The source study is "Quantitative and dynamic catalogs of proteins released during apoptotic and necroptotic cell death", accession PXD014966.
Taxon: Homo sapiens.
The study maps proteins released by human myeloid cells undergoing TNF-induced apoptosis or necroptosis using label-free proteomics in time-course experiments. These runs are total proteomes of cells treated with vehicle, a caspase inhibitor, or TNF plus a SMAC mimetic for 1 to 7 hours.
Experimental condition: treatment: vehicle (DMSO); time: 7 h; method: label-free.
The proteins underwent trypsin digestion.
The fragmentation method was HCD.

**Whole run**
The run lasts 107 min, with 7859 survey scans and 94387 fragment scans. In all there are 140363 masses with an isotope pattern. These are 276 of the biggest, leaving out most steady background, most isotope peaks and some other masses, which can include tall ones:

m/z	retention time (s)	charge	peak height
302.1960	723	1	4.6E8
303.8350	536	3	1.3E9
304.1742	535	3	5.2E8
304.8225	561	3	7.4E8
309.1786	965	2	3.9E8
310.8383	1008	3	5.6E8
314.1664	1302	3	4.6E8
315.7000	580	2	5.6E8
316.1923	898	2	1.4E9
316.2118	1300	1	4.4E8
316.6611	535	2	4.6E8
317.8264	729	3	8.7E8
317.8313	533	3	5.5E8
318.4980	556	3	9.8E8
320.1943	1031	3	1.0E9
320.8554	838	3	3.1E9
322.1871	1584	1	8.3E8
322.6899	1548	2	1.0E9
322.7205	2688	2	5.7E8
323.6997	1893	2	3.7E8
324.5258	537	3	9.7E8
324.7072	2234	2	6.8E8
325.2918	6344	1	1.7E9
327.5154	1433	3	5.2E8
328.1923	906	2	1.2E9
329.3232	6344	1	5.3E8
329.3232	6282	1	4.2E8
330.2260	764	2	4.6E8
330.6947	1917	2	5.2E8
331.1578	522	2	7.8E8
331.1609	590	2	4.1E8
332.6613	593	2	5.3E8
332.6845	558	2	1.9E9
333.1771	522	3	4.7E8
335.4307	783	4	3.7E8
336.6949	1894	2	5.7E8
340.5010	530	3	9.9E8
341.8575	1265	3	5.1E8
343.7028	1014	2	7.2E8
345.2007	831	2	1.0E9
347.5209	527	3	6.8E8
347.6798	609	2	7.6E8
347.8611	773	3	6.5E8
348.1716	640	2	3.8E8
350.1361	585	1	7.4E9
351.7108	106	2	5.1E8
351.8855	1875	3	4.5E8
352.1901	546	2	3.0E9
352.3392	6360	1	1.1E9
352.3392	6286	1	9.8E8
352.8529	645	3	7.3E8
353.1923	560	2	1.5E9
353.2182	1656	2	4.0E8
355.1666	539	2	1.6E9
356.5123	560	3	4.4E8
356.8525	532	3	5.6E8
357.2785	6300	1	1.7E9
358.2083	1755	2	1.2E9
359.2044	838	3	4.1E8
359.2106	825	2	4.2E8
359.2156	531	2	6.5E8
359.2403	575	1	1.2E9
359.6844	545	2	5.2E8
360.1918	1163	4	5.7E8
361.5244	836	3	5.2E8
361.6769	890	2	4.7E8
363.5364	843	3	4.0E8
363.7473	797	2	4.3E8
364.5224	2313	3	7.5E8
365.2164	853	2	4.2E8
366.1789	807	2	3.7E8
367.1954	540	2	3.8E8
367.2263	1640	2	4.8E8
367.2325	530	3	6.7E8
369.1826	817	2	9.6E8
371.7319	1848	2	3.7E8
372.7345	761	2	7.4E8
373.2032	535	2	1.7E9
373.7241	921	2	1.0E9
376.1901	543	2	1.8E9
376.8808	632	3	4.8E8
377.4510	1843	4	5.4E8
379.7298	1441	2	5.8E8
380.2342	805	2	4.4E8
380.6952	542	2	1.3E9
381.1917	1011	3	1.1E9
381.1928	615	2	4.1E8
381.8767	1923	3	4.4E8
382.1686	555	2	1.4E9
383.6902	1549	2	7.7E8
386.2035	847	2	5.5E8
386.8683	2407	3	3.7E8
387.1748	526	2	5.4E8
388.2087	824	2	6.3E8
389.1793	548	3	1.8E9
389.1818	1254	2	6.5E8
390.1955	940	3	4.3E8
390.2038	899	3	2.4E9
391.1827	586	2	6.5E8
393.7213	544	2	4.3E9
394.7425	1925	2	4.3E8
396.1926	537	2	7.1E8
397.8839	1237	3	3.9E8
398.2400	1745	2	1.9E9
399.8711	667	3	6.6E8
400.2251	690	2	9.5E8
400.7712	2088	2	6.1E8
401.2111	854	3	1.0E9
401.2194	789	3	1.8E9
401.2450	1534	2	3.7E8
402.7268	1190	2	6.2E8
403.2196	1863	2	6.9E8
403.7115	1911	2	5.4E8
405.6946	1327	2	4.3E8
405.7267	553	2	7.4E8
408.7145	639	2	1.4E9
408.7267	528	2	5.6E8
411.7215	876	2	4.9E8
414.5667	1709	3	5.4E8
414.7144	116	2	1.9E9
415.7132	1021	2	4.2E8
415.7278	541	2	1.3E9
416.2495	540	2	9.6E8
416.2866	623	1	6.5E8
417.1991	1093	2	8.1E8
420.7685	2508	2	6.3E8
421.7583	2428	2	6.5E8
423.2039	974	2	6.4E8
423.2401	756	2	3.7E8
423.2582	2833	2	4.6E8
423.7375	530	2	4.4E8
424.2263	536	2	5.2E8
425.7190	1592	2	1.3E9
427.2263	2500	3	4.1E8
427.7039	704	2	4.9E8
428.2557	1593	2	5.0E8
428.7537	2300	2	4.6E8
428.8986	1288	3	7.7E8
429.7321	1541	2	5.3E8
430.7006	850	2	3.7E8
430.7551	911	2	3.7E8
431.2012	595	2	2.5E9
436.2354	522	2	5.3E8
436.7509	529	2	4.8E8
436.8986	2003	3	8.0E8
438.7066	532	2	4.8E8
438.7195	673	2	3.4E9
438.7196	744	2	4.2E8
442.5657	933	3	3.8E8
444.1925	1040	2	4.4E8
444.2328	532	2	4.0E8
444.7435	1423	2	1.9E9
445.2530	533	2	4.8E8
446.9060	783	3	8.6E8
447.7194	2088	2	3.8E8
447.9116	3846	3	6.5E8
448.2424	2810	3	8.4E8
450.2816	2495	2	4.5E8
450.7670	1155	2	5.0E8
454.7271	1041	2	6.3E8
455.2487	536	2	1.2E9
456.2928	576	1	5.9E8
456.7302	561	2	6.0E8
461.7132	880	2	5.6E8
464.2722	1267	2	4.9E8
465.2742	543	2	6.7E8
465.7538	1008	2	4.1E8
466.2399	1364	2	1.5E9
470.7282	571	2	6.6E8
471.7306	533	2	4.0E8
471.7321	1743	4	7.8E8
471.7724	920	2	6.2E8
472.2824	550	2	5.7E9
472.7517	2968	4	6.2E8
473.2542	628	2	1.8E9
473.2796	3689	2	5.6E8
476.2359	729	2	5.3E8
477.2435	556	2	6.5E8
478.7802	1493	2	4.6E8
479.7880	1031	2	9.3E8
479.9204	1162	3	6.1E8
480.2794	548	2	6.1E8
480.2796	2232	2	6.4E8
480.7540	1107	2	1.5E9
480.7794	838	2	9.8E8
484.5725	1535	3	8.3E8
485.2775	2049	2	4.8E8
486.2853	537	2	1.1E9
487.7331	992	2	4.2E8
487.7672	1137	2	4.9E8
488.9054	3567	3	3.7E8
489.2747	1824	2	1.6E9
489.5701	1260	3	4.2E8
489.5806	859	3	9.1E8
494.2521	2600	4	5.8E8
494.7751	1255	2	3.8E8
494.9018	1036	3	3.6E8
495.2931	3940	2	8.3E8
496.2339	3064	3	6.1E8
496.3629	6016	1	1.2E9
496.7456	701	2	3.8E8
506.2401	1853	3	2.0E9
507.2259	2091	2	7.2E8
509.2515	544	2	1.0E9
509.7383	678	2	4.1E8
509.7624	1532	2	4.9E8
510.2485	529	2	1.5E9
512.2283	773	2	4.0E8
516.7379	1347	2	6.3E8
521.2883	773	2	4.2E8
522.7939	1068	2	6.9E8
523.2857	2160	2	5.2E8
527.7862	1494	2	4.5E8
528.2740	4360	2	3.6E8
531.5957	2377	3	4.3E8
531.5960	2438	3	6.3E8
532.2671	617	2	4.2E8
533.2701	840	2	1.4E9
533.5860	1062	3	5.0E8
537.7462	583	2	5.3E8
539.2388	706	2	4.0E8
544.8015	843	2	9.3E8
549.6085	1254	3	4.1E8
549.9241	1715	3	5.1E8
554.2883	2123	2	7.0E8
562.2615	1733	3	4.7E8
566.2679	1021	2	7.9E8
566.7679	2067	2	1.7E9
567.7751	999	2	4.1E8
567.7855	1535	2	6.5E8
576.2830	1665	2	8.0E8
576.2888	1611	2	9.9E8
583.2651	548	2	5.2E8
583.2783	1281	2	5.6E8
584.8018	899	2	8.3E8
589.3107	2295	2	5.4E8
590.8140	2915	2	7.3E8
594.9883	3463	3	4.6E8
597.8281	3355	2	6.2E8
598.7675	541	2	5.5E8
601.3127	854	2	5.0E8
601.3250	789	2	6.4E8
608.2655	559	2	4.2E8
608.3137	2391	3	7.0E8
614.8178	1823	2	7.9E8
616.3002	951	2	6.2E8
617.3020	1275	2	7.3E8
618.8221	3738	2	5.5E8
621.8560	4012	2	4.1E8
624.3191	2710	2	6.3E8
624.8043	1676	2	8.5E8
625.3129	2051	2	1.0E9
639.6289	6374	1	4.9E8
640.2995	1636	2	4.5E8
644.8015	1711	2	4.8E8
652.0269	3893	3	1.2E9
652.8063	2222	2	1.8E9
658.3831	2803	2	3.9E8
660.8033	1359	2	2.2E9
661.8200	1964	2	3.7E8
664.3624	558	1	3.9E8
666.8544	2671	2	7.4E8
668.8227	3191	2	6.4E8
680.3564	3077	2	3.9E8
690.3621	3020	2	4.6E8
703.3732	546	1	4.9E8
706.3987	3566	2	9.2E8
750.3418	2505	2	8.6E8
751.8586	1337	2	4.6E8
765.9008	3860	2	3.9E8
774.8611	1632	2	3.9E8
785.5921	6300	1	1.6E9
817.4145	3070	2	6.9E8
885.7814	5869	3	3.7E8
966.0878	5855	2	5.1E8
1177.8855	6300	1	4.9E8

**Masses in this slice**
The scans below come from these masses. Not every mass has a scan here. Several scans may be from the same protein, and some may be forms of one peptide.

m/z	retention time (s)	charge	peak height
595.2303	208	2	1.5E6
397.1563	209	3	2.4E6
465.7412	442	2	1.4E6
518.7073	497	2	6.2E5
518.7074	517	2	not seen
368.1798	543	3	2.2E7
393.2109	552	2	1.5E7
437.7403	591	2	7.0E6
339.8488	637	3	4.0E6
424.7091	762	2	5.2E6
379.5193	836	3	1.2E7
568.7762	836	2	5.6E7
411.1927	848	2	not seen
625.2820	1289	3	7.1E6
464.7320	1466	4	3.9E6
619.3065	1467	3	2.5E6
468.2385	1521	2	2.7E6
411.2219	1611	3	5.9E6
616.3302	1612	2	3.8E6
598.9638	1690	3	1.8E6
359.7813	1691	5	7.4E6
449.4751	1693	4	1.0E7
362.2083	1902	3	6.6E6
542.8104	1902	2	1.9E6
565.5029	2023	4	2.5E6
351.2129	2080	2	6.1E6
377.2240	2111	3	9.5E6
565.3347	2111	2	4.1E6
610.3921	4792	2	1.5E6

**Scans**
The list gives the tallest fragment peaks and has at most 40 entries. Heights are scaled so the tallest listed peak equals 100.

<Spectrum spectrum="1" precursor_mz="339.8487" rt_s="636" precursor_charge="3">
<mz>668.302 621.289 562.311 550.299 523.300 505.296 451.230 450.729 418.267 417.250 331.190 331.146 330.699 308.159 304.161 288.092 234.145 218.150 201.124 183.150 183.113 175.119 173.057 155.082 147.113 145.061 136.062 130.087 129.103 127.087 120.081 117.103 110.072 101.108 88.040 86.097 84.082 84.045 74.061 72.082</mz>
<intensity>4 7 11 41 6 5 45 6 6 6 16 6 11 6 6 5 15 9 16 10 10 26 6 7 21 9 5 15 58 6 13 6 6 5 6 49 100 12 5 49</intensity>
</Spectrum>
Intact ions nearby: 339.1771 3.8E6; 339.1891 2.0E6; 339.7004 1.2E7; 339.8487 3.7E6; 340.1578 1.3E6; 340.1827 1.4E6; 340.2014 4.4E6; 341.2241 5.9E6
Candidate sequences:
  VQDLGRDSK, probability 0.40
  other, probability 0.60
Peak identities: {"V immonium": 72.082, "y1++": 74.061, "Q-NH3 immonium": 84.045, "K-NH3 immonium": 84.082, "L/I immonium": 86.097, "D immonium": 88.040, "K immonium": 101.108, "y1-H2O": 129.103, "y1-NH3": 130.087, "y1": 147.113, "y2": 234.145, "y8-H2O++": 450.729, "y8-NH3++": 451.230}

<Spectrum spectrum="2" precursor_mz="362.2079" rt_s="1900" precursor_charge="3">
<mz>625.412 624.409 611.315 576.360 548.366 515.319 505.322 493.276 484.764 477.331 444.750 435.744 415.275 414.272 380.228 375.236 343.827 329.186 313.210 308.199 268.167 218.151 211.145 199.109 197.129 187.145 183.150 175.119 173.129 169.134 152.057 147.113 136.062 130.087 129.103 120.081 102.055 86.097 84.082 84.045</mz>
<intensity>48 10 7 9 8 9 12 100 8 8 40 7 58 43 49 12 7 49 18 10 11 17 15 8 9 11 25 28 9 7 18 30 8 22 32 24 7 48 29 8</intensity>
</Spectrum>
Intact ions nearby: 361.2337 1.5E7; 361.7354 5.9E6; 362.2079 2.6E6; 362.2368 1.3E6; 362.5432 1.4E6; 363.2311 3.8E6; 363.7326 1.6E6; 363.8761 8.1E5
Candidate sequences:
  VPEIRDVTR, probability 0.99
Peak identities: {"E-H2O immonium": 84.045, "L/I immonium": 86.097, "E immonium": 102.055, "a2": 169.134, "y1": 175.119, "b2": 197.129, "y8+++": 329.186, "y3": 375.236, "y6++": 380.228, "y7-H2O++": 435.744, "y7++": 444.750, "y8-NH3++": 484.764, "y8++": 493.276, "internal-PEIRD": 611.315}

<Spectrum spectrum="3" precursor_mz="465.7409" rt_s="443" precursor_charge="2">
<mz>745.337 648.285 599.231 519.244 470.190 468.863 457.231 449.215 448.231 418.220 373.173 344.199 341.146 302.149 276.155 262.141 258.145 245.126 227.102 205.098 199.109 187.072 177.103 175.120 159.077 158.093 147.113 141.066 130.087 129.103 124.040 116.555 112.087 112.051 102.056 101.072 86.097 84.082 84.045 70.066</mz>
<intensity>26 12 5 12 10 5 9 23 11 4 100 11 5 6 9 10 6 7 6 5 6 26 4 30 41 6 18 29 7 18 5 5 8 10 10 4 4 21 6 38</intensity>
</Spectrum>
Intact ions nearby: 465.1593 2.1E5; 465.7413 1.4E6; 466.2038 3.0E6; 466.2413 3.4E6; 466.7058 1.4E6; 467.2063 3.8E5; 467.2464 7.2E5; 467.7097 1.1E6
Candidate sequences:
  QRDELNR, probability 0.35
  GADREVQR, probability 0.05
  AGDREVQR, probability 0.05
  other, probability 0.55
More than one sequence is compatible with the scan.
Peak identities, taking the likeliest candidate: {"E-H2O immonium": 84.045, "L/I immonium": 86.097, "a1": 101.072, "E immonium": 102.056, "R-NH3 immonium": 112.087, "y1-NH3": 158.093, "y1": 175.120, "prec-NH3++": 457.231}

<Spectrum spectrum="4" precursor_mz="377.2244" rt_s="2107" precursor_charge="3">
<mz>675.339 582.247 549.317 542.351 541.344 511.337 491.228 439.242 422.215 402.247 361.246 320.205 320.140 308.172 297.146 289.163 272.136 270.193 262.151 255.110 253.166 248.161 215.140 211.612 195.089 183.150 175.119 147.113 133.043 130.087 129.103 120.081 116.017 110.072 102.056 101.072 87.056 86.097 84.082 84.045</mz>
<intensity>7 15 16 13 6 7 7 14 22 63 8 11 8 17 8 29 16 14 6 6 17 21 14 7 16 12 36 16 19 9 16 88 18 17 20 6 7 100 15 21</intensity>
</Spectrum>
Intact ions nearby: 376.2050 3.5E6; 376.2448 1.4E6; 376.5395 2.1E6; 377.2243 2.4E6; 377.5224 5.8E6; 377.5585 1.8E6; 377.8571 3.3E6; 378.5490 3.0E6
Candidate sequences:
  LRLQEEITK, probability 0.99
Peak identities: {"E-H2O immonium": 84.045, "K-NH3 immonium": 84.082, "L/I immonium": 86.097, "Q immonium": 101.072, "E immonium": 102.056, "y1-H2O": 129.103, "y1-NH3": 130.087, "y1": 147.113, "y2": 248.161, "b2-NH3": 253.166, "b2": 270.193, "y3": 361.246, "b4": 511.337}
Probable second peptide in the scan: HGINC[+57.0215]FINR (3+), giving y1 175.119, b2 195.089, y2 289.163, b3 308.172, y3 402.247, b4 422.215, y4 549.317, b5 582.247

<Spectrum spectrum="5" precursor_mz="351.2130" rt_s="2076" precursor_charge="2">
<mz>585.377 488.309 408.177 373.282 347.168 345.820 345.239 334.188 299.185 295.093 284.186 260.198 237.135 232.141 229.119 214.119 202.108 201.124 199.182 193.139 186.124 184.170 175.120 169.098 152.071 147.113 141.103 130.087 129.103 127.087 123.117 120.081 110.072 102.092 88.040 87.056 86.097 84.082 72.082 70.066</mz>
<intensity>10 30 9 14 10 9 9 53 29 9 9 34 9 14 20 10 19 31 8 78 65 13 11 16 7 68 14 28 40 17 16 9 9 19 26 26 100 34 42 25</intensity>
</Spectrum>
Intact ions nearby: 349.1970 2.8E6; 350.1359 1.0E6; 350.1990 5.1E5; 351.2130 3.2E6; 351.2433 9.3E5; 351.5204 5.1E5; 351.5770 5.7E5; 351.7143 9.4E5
Candidate sequences:
  DLLAAAK, probability 0.40
  DIIAAAK, probability 0.40
  other, probability 0.20
I/L variants: identical fragment masses.
Peak identities, taking the likeliest candidate: {"K-NH3 immonium": 84.082, "L/I immonium": 86.097, "a1": 88.040, "y1-H2O": 129.103, "y1-NH3": 130.087, "y1": 147.113, "a2": 201.124, "internal-AAA": 214.119, "b2": 229.119}

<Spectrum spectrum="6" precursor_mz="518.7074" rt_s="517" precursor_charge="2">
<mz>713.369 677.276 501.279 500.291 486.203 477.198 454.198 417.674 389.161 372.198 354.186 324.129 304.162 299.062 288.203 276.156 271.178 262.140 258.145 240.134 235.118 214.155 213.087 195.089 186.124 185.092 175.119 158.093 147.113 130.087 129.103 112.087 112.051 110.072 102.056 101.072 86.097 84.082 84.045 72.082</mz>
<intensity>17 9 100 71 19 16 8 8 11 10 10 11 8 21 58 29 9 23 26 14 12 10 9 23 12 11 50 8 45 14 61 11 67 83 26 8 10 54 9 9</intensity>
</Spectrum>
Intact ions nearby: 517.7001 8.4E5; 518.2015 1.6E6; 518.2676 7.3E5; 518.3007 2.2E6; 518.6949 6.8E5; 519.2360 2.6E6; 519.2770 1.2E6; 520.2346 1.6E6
Candidate sequences:
  ETEDEEER, probability 0.90
Peak identities: {"E-H2O immonium": 84.045, "a1": 102.056, "R-NH3 immonium": 112.087, "y1-NH3": 158.093, "y1": 175.119, "b2-H2O": 213.087, "y2": 304.162, "y5": 677.276}

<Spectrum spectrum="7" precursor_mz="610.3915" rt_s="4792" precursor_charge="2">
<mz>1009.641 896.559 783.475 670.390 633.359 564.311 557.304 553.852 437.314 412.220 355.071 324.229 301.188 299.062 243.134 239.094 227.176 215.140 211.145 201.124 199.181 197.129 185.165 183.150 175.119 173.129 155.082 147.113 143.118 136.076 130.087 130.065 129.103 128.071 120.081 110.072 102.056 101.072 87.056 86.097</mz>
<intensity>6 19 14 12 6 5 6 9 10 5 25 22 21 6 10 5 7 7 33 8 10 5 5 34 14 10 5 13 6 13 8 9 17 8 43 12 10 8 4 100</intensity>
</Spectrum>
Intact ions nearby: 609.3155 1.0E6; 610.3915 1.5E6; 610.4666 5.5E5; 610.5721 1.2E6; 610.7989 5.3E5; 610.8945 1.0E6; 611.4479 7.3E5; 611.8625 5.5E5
Candidate sequences:
  IPILLIQQPGK, probability 0.99
Peak identities: {"L/I immonium": 86.097, "Q immonium": 101.072, "y1-H2O": 129.103, "y1-NH3": 130.087, "y1": 147.113, "internal-PG": 155.082, "a2": 183.150, "internal-IL-CO": 199.181, "b2": 211.145, "internal-IL": 227.176, "y3": 301.188, "b3": 324.229, "y4-NH3": 412.220, "b4": 437.314, "y10++": 553.852, "y5": 557.304, "y6": 670.390, "y7": 783.475, "y8": 896.559, "y9": 1009.641}

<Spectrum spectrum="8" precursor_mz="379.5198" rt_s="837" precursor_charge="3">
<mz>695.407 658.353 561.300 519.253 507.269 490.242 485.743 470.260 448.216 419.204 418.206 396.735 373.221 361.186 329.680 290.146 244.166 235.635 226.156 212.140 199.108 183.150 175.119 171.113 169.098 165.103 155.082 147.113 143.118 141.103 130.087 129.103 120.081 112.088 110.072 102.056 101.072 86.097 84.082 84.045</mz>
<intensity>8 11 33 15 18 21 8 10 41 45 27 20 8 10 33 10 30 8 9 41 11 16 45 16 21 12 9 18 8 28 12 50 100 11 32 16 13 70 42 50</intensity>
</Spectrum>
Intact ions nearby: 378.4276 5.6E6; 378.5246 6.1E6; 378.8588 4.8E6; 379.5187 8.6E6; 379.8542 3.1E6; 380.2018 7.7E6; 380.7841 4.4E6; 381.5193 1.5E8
Candidate sequences:
  RFDAQTGADR, probability 0.99
Peak identities: {"Q-NH3 immonium": 84.045, "Q immonium": 101.072, "R-NH3 immonium": 112.088, "F immonium": 120.081, "y1": 175.119, "y2": 290.146, "y3": 361.186, "y4": 418.206, "b3": 419.204, "b4": 490.242, "y5": 519.253}

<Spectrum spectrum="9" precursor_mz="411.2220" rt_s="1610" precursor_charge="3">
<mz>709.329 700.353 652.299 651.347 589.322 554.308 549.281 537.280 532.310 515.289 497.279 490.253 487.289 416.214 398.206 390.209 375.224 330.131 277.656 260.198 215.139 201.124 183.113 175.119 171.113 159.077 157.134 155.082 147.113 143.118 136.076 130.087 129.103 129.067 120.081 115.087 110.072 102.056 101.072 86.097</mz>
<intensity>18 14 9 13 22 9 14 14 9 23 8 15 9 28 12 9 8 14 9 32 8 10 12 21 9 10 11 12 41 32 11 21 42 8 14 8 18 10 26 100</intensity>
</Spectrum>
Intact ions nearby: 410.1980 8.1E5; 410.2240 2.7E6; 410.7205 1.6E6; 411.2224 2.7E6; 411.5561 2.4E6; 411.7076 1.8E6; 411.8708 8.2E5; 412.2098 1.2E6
Candidate sequences:
  KGTEVQVDDIK, probability 0.99
Peak identities: {"L/I immonium": 86.097, "Q immonium": 101.072, "E immonium": 102.056, "y1-H2O": 129.103, "y1-NH3": 130.087, "y1": 147.113, "internal-GT": 159.077, "y2": 260.198, "internal-VDD": 330.131, "y3": 375.224, "b4-H2O": 398.206, "b4": 416.214, "a5": 487.289, "y4": 490.253, "b5-H2O": 497.279, "b5": 515.289, "y5": 589.322, "y6-NH3": 700.353}

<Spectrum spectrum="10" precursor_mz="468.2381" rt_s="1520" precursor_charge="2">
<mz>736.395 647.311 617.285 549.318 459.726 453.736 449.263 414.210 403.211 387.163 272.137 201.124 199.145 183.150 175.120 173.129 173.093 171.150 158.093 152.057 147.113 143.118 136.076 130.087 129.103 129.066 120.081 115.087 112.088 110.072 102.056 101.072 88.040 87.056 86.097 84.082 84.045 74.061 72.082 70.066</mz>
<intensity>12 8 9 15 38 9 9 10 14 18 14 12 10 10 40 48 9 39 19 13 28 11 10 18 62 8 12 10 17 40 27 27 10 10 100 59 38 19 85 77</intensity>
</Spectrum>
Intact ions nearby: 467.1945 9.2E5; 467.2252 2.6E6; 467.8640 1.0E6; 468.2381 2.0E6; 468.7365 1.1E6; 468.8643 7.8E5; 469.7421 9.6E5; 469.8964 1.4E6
Candidate sequences:
  RDDFLGGR, probability 0.40
  other, probability 0.60
Peak identities: {"L/I immonium": 86.097, "D immonium": 88.040, "R-NH3 immonium": 112.088, "F immonium": 120.081, "y1-NH3": 158.093, "y1": 175.120, "b2": 272.137, "b3": 387.163, "prec-NH3++": 459.726, "y5": 549.318, "b5": 647.311}

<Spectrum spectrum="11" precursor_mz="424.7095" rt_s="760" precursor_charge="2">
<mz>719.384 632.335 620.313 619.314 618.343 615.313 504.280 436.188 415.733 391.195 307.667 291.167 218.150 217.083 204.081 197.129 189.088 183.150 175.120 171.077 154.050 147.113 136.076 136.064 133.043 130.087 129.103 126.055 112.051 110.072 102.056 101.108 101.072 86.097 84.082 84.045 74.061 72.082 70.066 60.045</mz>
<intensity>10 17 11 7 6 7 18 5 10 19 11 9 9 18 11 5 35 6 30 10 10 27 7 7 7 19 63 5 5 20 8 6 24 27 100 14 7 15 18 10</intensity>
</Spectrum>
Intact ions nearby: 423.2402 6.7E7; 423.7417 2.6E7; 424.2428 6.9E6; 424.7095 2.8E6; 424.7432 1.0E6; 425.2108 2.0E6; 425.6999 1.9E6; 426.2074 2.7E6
Candidate sequences:
  SEQLTDR, probability 0.98
Peak identities: {"a1": 60.045, "T immonium": 74.061, "E-H2O immonium": 84.045, "L/I immonium": 86.097, "Q immonium": 101.072, "E immonium": 102.056, "y1": 175.120, "a2": 189.088, "b2": 217.083, "y5-H2O++": 307.667, "y3": 391.195, "y4": 504.280, "y5-NH3": 615.313, "y5": 632.335}

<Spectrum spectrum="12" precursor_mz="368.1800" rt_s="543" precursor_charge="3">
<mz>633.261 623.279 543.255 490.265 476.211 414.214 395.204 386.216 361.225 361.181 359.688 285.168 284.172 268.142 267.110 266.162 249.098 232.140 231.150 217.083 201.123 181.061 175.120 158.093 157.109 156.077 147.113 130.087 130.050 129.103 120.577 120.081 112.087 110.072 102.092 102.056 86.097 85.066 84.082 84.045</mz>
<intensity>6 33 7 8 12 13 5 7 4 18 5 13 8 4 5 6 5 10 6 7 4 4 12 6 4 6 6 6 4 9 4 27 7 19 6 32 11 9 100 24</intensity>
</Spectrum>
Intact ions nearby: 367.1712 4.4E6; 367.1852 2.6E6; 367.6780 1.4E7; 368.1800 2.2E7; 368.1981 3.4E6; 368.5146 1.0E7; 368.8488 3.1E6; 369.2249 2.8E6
Candidate sequences:
  RQEEFEHK, probability 0.99
Peak identities: {"E-H2O immonium": 84.045, "K-NH3 immonium": 84.082, "E immonium": 102.056, "H immonium": 110.072, "R-NH3 immonium": 112.087, "F immonium": 120.081, "y1-H2O": 129.103, "y1-NH3": 130.087, "y1": 147.113, "y2-H2O": 266.162, "b2-NH3": 268.142, "y2": 284.172, "b2": 285.168, "a3": 386.216, "y3-H2O": 395.204, "b3": 414.214, "b4": 543.255}

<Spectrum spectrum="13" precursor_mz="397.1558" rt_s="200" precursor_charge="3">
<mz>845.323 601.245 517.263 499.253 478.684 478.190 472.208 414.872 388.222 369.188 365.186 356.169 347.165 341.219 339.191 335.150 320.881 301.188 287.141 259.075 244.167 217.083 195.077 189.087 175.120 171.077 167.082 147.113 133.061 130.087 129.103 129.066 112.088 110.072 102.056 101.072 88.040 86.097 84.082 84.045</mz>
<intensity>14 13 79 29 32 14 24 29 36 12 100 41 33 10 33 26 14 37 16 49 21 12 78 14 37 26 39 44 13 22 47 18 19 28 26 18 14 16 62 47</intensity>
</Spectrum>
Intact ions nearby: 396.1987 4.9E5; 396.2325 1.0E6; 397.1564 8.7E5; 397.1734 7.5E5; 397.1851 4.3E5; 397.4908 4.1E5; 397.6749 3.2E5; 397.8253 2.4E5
Candidate sequences:
  TDQDEEHC[+57.0215]R, probability 0.99
Peak identities: {"E-H2O immonium": 84.045, "D immonium": 88.040, "Q immonium": 101.072, "E immonium": 102.056, "H immonium": 110.072, "R-NH3 immonium": 112.088, "y1": 175.120, "a2": 189.087, "b2": 217.083, "y2": 335.150, "y3": 472.208, "y7-H2O++": 478.190, "y7-NH3++": 478.684, "y4": 601.245, "y6": 845.323}

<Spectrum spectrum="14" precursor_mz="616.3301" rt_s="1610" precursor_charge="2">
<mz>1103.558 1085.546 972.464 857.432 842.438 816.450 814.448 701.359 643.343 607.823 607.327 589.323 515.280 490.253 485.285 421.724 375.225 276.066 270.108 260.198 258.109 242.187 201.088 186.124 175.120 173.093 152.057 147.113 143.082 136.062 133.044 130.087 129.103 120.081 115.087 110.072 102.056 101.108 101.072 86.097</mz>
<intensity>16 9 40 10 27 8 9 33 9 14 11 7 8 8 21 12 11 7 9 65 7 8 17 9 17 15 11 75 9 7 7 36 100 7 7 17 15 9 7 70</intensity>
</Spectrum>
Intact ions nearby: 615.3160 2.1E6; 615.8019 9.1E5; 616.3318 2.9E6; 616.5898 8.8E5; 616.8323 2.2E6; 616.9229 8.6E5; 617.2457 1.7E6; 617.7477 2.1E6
Same neutral mass as scan 9, at another charge and at about the same time. Recurring here: that scan's b5, y1, y2, y3, y4 and y5.
Candidate sequences:
  KGTEVQVDDIK, probability 0.99
Peak identities: {"L/I immonium": 86.097, "Q immonium": 101.072, "a1": 101.108, "E immonium": 102.056, "y1-H2O": 129.103, "y1-NH3": 130.087, "y1": 147.113, "b2": 186.124, "y2-H2O": 242.187, "y2": 260.198, "y3": 375.225, "y4": 490.253, "b5": 515.280, "y5": 589.323, "prec-H2O++": 607.327, "prec-NH3++": 607.823, "b6": 643.343, "y7": 816.450, "b8": 857.432, "b9": 972.464, "b10": 1085.546, "y10": 1103.558}

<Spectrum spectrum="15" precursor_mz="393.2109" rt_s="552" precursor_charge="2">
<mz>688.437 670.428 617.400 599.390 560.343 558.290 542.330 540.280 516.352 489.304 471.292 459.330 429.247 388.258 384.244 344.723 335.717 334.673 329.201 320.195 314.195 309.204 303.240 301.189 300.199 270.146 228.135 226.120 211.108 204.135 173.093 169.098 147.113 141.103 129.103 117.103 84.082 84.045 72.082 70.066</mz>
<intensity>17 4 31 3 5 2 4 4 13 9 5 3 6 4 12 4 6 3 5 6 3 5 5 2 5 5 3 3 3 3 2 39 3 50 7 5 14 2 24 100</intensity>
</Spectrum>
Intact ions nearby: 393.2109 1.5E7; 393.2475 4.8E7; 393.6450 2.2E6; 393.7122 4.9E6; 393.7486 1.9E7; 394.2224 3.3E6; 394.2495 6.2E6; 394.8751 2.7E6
Candidate sequences:
  VQEPQGK, probability 0.95
Peak identities: {"P immonium": 70.066, "V immonium": 72.082, "E-H2O immonium": 84.045, "K-NH3 immonium": 84.082, "y1-H2O": 129.103, "y1": 147.113, "y2": 204.135, "b2-NH3": 211.108, "b2": 228.135, "y6-H2O++": 334.673, "y4": 429.247, "y5-H2O": 540.280, "y5": 558.290}

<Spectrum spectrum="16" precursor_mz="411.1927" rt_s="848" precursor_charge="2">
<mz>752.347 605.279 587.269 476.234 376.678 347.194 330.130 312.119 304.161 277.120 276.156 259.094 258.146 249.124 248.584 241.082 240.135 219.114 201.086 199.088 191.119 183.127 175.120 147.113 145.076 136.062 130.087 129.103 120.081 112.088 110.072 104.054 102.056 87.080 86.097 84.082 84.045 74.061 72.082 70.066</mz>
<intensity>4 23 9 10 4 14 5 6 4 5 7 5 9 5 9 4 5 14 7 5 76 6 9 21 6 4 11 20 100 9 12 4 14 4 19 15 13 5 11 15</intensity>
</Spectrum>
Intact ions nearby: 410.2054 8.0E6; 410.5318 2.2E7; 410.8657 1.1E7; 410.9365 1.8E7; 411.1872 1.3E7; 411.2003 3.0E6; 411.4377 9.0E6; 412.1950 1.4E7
Candidate sequences: no reliable match

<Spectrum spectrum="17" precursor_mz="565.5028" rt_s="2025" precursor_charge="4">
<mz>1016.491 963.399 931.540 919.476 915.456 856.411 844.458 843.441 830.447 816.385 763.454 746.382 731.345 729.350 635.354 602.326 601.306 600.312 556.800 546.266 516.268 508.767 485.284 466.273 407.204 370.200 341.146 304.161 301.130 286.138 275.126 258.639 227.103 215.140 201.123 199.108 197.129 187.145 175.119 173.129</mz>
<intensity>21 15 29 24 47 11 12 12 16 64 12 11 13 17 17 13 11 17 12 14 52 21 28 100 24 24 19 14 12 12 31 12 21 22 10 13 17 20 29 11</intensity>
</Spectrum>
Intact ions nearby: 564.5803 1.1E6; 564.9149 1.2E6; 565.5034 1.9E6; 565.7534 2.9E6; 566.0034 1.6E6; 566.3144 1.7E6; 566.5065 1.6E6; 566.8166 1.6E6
Candidate sequences: unknown

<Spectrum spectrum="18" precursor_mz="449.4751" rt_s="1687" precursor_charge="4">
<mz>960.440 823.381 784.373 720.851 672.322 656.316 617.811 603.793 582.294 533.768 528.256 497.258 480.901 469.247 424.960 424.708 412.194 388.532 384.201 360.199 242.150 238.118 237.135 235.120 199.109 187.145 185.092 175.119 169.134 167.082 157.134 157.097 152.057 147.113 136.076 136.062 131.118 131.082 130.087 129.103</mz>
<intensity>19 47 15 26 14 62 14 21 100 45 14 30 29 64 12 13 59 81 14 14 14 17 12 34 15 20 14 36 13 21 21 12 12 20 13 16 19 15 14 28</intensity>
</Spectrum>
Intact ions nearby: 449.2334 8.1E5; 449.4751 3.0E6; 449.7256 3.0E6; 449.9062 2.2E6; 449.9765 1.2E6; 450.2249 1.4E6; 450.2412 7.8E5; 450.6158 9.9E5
Candidate sequences:
  VPSAPHFVHPNDHANR, probability 0.99
Peak identities: {"a2": 169.134, "y1": 175.119, "y3": 360.199, "internal-HFV": 384.201, "y7++": 412.194, "y15++++": 424.708, "y15++++ isotope": 424.960, "y12+++": 480.901, "y4": 497.258, "y10++": 603.793, "y11++": 672.322, "y12++": 720.851, "y7": 823.381, "y8": 960.440}

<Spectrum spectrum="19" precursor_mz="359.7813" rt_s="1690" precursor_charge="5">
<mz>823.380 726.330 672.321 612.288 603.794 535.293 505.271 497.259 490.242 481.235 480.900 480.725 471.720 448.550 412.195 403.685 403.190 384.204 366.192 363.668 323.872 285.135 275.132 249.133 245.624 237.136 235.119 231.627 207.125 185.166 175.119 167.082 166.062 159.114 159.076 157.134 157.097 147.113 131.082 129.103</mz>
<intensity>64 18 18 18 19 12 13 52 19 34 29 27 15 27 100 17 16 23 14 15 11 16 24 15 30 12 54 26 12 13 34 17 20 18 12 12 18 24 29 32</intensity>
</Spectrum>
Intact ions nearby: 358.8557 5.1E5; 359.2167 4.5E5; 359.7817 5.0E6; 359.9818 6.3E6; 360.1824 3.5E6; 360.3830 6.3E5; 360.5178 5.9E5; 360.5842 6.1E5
Same neutral mass as scan 18, in a different charge state and at about the same time. The peaks in common include that scan's y1, y4, y7, y7++, y10++, y11++ and y12+++.
Candidate sequences:
  VPSAPHFVHPNDHANR, probability 0.99
Peak identities: {"internal-SA-CO": 131.082, "internal-SA": 159.076, "y1": 175.119, "internal-PH-CO": 207.125, "internal-PH": 235.119, "internal-VH": 237.136, "y4++": 249.133, "y7+++": 275.132, "internal-HF": 285.135, "y6++": 363.668, "internal-HFV": 384.204, "y7-H2O++": 403.190, "y7-NH3++": 403.685, "y7++": 412.195, "y11+++": 448.550, "y8-H2O++": 471.720, "y8++": 480.725, "y12+++": 480.900, "y12+++ isotope": 481.235, "internal-PSAPH": 490.242, "y4": 497.259, "y10++": 603.794, "y5": 612.288, "y11++": 672.321, "y6": 726.330, "y7": 823.380}

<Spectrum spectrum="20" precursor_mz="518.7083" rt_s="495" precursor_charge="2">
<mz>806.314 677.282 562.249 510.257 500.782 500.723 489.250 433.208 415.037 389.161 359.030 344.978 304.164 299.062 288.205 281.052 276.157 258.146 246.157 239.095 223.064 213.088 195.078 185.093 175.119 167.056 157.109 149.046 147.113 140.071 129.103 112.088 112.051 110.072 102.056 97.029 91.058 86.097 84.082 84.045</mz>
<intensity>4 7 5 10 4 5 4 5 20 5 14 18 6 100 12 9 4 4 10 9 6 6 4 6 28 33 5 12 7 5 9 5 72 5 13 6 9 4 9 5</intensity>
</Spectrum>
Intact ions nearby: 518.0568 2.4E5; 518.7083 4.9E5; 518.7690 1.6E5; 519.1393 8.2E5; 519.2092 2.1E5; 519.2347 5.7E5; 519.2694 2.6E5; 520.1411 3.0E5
Same precursor as scan 6 and at about the same time. The peaks in common include that scan's y1, y2 and y5.
Candidate sequences:
  ETEDEEER, probability 0.90
Peak identities: {"E-H2O immonium": 84.045, "a1": 102.056, "R-NH3 immonium": 112.088, "y1-H2O": 157.109, "y1": 175.119, "b2-H2O": 213.088, "y2": 304.164, "y3": 433.208, "y4": 562.249, "y5": 677.282, "y6": 806.314}

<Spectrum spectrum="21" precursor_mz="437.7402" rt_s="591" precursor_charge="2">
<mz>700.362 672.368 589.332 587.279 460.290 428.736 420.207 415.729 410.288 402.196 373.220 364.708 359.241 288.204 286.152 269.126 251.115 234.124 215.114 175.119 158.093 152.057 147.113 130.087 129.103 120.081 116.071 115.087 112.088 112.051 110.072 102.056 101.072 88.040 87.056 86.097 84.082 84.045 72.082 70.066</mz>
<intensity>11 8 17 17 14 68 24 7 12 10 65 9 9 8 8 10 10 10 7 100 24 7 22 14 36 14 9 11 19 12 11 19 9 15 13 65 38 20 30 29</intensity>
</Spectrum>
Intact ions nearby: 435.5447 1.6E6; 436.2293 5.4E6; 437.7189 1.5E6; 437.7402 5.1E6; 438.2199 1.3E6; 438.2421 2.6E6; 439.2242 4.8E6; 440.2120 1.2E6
Candidate sequences:
  ERETAIR, probability 0.99
Peak identities: {"E-H2O immonium": 84.045, "L/I immonium": 86.097, "a1": 102.056, "R-NH3 immonium": 112.088, "y1-NH3": 158.093, "y1": 175.119, "b2-NH3": 269.126, "b2": 286.152, "y2": 288.204, "y3": 359.241, "y6-NH3++": 364.708, "y6++": 373.220, "prec-H2O++": 428.736, "y4": 460.290, "b5": 587.279, "y5": 589.332, "a6": 672.368, "b6": 700.362}

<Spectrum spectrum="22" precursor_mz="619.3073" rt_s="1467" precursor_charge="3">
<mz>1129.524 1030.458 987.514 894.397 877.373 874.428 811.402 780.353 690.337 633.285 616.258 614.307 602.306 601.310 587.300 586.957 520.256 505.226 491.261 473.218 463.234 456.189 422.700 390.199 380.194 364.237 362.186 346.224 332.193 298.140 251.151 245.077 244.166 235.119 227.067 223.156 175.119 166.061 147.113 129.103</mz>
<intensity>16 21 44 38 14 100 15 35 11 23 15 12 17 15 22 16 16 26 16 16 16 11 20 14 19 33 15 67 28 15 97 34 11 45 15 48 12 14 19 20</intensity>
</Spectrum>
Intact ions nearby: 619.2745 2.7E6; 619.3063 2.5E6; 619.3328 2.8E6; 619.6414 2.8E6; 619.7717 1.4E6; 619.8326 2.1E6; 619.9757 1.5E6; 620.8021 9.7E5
Candidate sequences:
  PHLEHLVADSHESTQR, probability 0.99
Peak identities: {"y1": 175.119, "b2": 235.119, "y7++": 422.700, "y4": 491.261, "y15+++": 586.957, "b5": 614.307, "y12++": 690.337, "y14++": 811.402, "y9": 1030.458, "y10": 1129.524}

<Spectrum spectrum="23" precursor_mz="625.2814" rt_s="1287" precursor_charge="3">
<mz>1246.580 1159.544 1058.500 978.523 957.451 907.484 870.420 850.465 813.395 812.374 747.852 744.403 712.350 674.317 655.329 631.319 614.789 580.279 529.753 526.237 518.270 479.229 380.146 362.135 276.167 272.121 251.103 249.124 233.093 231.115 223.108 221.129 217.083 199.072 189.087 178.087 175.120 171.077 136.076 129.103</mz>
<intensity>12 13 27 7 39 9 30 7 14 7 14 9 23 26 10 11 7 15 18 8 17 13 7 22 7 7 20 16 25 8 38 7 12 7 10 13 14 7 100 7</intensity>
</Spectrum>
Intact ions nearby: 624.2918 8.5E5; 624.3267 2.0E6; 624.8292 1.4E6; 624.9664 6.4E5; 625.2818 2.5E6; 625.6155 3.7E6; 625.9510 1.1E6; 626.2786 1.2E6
Candidate sequences:
  YSEFTSTTSGTGHNQTR, probability 0.99
Peak identities: {"Y immonium": 136.076, "internal-TS-H2O": 171.077, "y1": 175.120, "internal-TS": 189.087, "internal-SE-H2O": 199.072, "internal-SE": 217.083, "internal-FT-CO": 221.129, "a2": 223.108, "internal-FT-H2O": 231.115, "b2-H2O": 233.093, "internal-FT": 249.124, "b2": 251.103, "y2": 276.167, "b3-H2O": 362.135, "b3": 380.146, "y9++": 479.229, "y4": 518.270, "y10++": 529.753, "y11++": 580.279, "y12-H2O++": 614.789, "y5": 655.329, "y13++": 674.317, "y6": 712.350, "y14++": 747.852, "y15++": 812.374, "y7": 813.395, "y8": 870.420, "y9": 957.451, "y10": 1058.500, "y11": 1159.544, "y12": 1246.580}

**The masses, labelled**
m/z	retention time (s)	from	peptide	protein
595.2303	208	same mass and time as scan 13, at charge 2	TDQDEEHC[+57.0215]R	ADRM1
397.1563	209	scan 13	TDQDEEHC[+57.0215]R	ADRM1
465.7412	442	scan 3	QRDELNR (only a guess)	PAFAH1B1, if the peptide is right
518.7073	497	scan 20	ETEDEEER	TACO1
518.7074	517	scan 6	ETEDEEER	TACO1
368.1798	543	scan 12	RQEEFEHK	GNL3L
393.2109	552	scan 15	VQEPQGK	VKORC1
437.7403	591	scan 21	ERETAIR	STX12
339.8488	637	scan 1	VQDLGRDSK (only a guess)	ADGRE5, if the peptide is right
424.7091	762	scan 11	SEQLTDR	GPD2
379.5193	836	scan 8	RFDAQTGADR	PSMC4
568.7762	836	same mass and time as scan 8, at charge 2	RFDAQTGADR	PSMC4
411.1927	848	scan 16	unknown	-
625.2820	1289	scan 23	YSEFTSTTSGTGHNQTR	ADGRE5
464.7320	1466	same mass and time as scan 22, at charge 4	PHLEHLVADSHESTQR	PSME4
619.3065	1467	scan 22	PHLEHLVADSHESTQR	PSME4
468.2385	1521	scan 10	RDDFLGGR (only a guess)	EIF4H, if the peptide is right
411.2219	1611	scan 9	KGTEVQVDDIK	RUVBL2
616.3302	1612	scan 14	KGTEVQVDDIK	RUVBL2
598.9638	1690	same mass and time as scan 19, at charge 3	VPSAPHFVHPNDHANR	GNL3L
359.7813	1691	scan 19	VPSAPHFVHPNDHANR	GNL3L
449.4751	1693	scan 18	VPSAPHFVHPNDHANR	GNL3L
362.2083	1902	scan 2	VPEIRDVTR	RUVBL2
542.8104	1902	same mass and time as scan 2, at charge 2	VPEIRDVTR	RUVBL2
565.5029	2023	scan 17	unknown	-
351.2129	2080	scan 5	DLLAAAK (I or L uncertain)	VCL (or a close relative)
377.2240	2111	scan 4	LRLQEEITK	USP14
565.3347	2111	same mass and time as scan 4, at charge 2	LRLQEEITK	USP14
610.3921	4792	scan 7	IPILLIQQPGK	POP1

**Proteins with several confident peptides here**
- Scans 2, 9 and 14: 2 peptides of RuvB-like 2 (RUVBL2, Q9Y230). These scans cover residues 10-18 and 417-427 of its 463 residues.
- Scans 12, 18 and 19: 2 peptides of Guanine nucleotide-binding protein-like 3-like protein (GNL3L, Q9NVN8). These scans cover residues 40-55 and 95-102 of its 582 residues.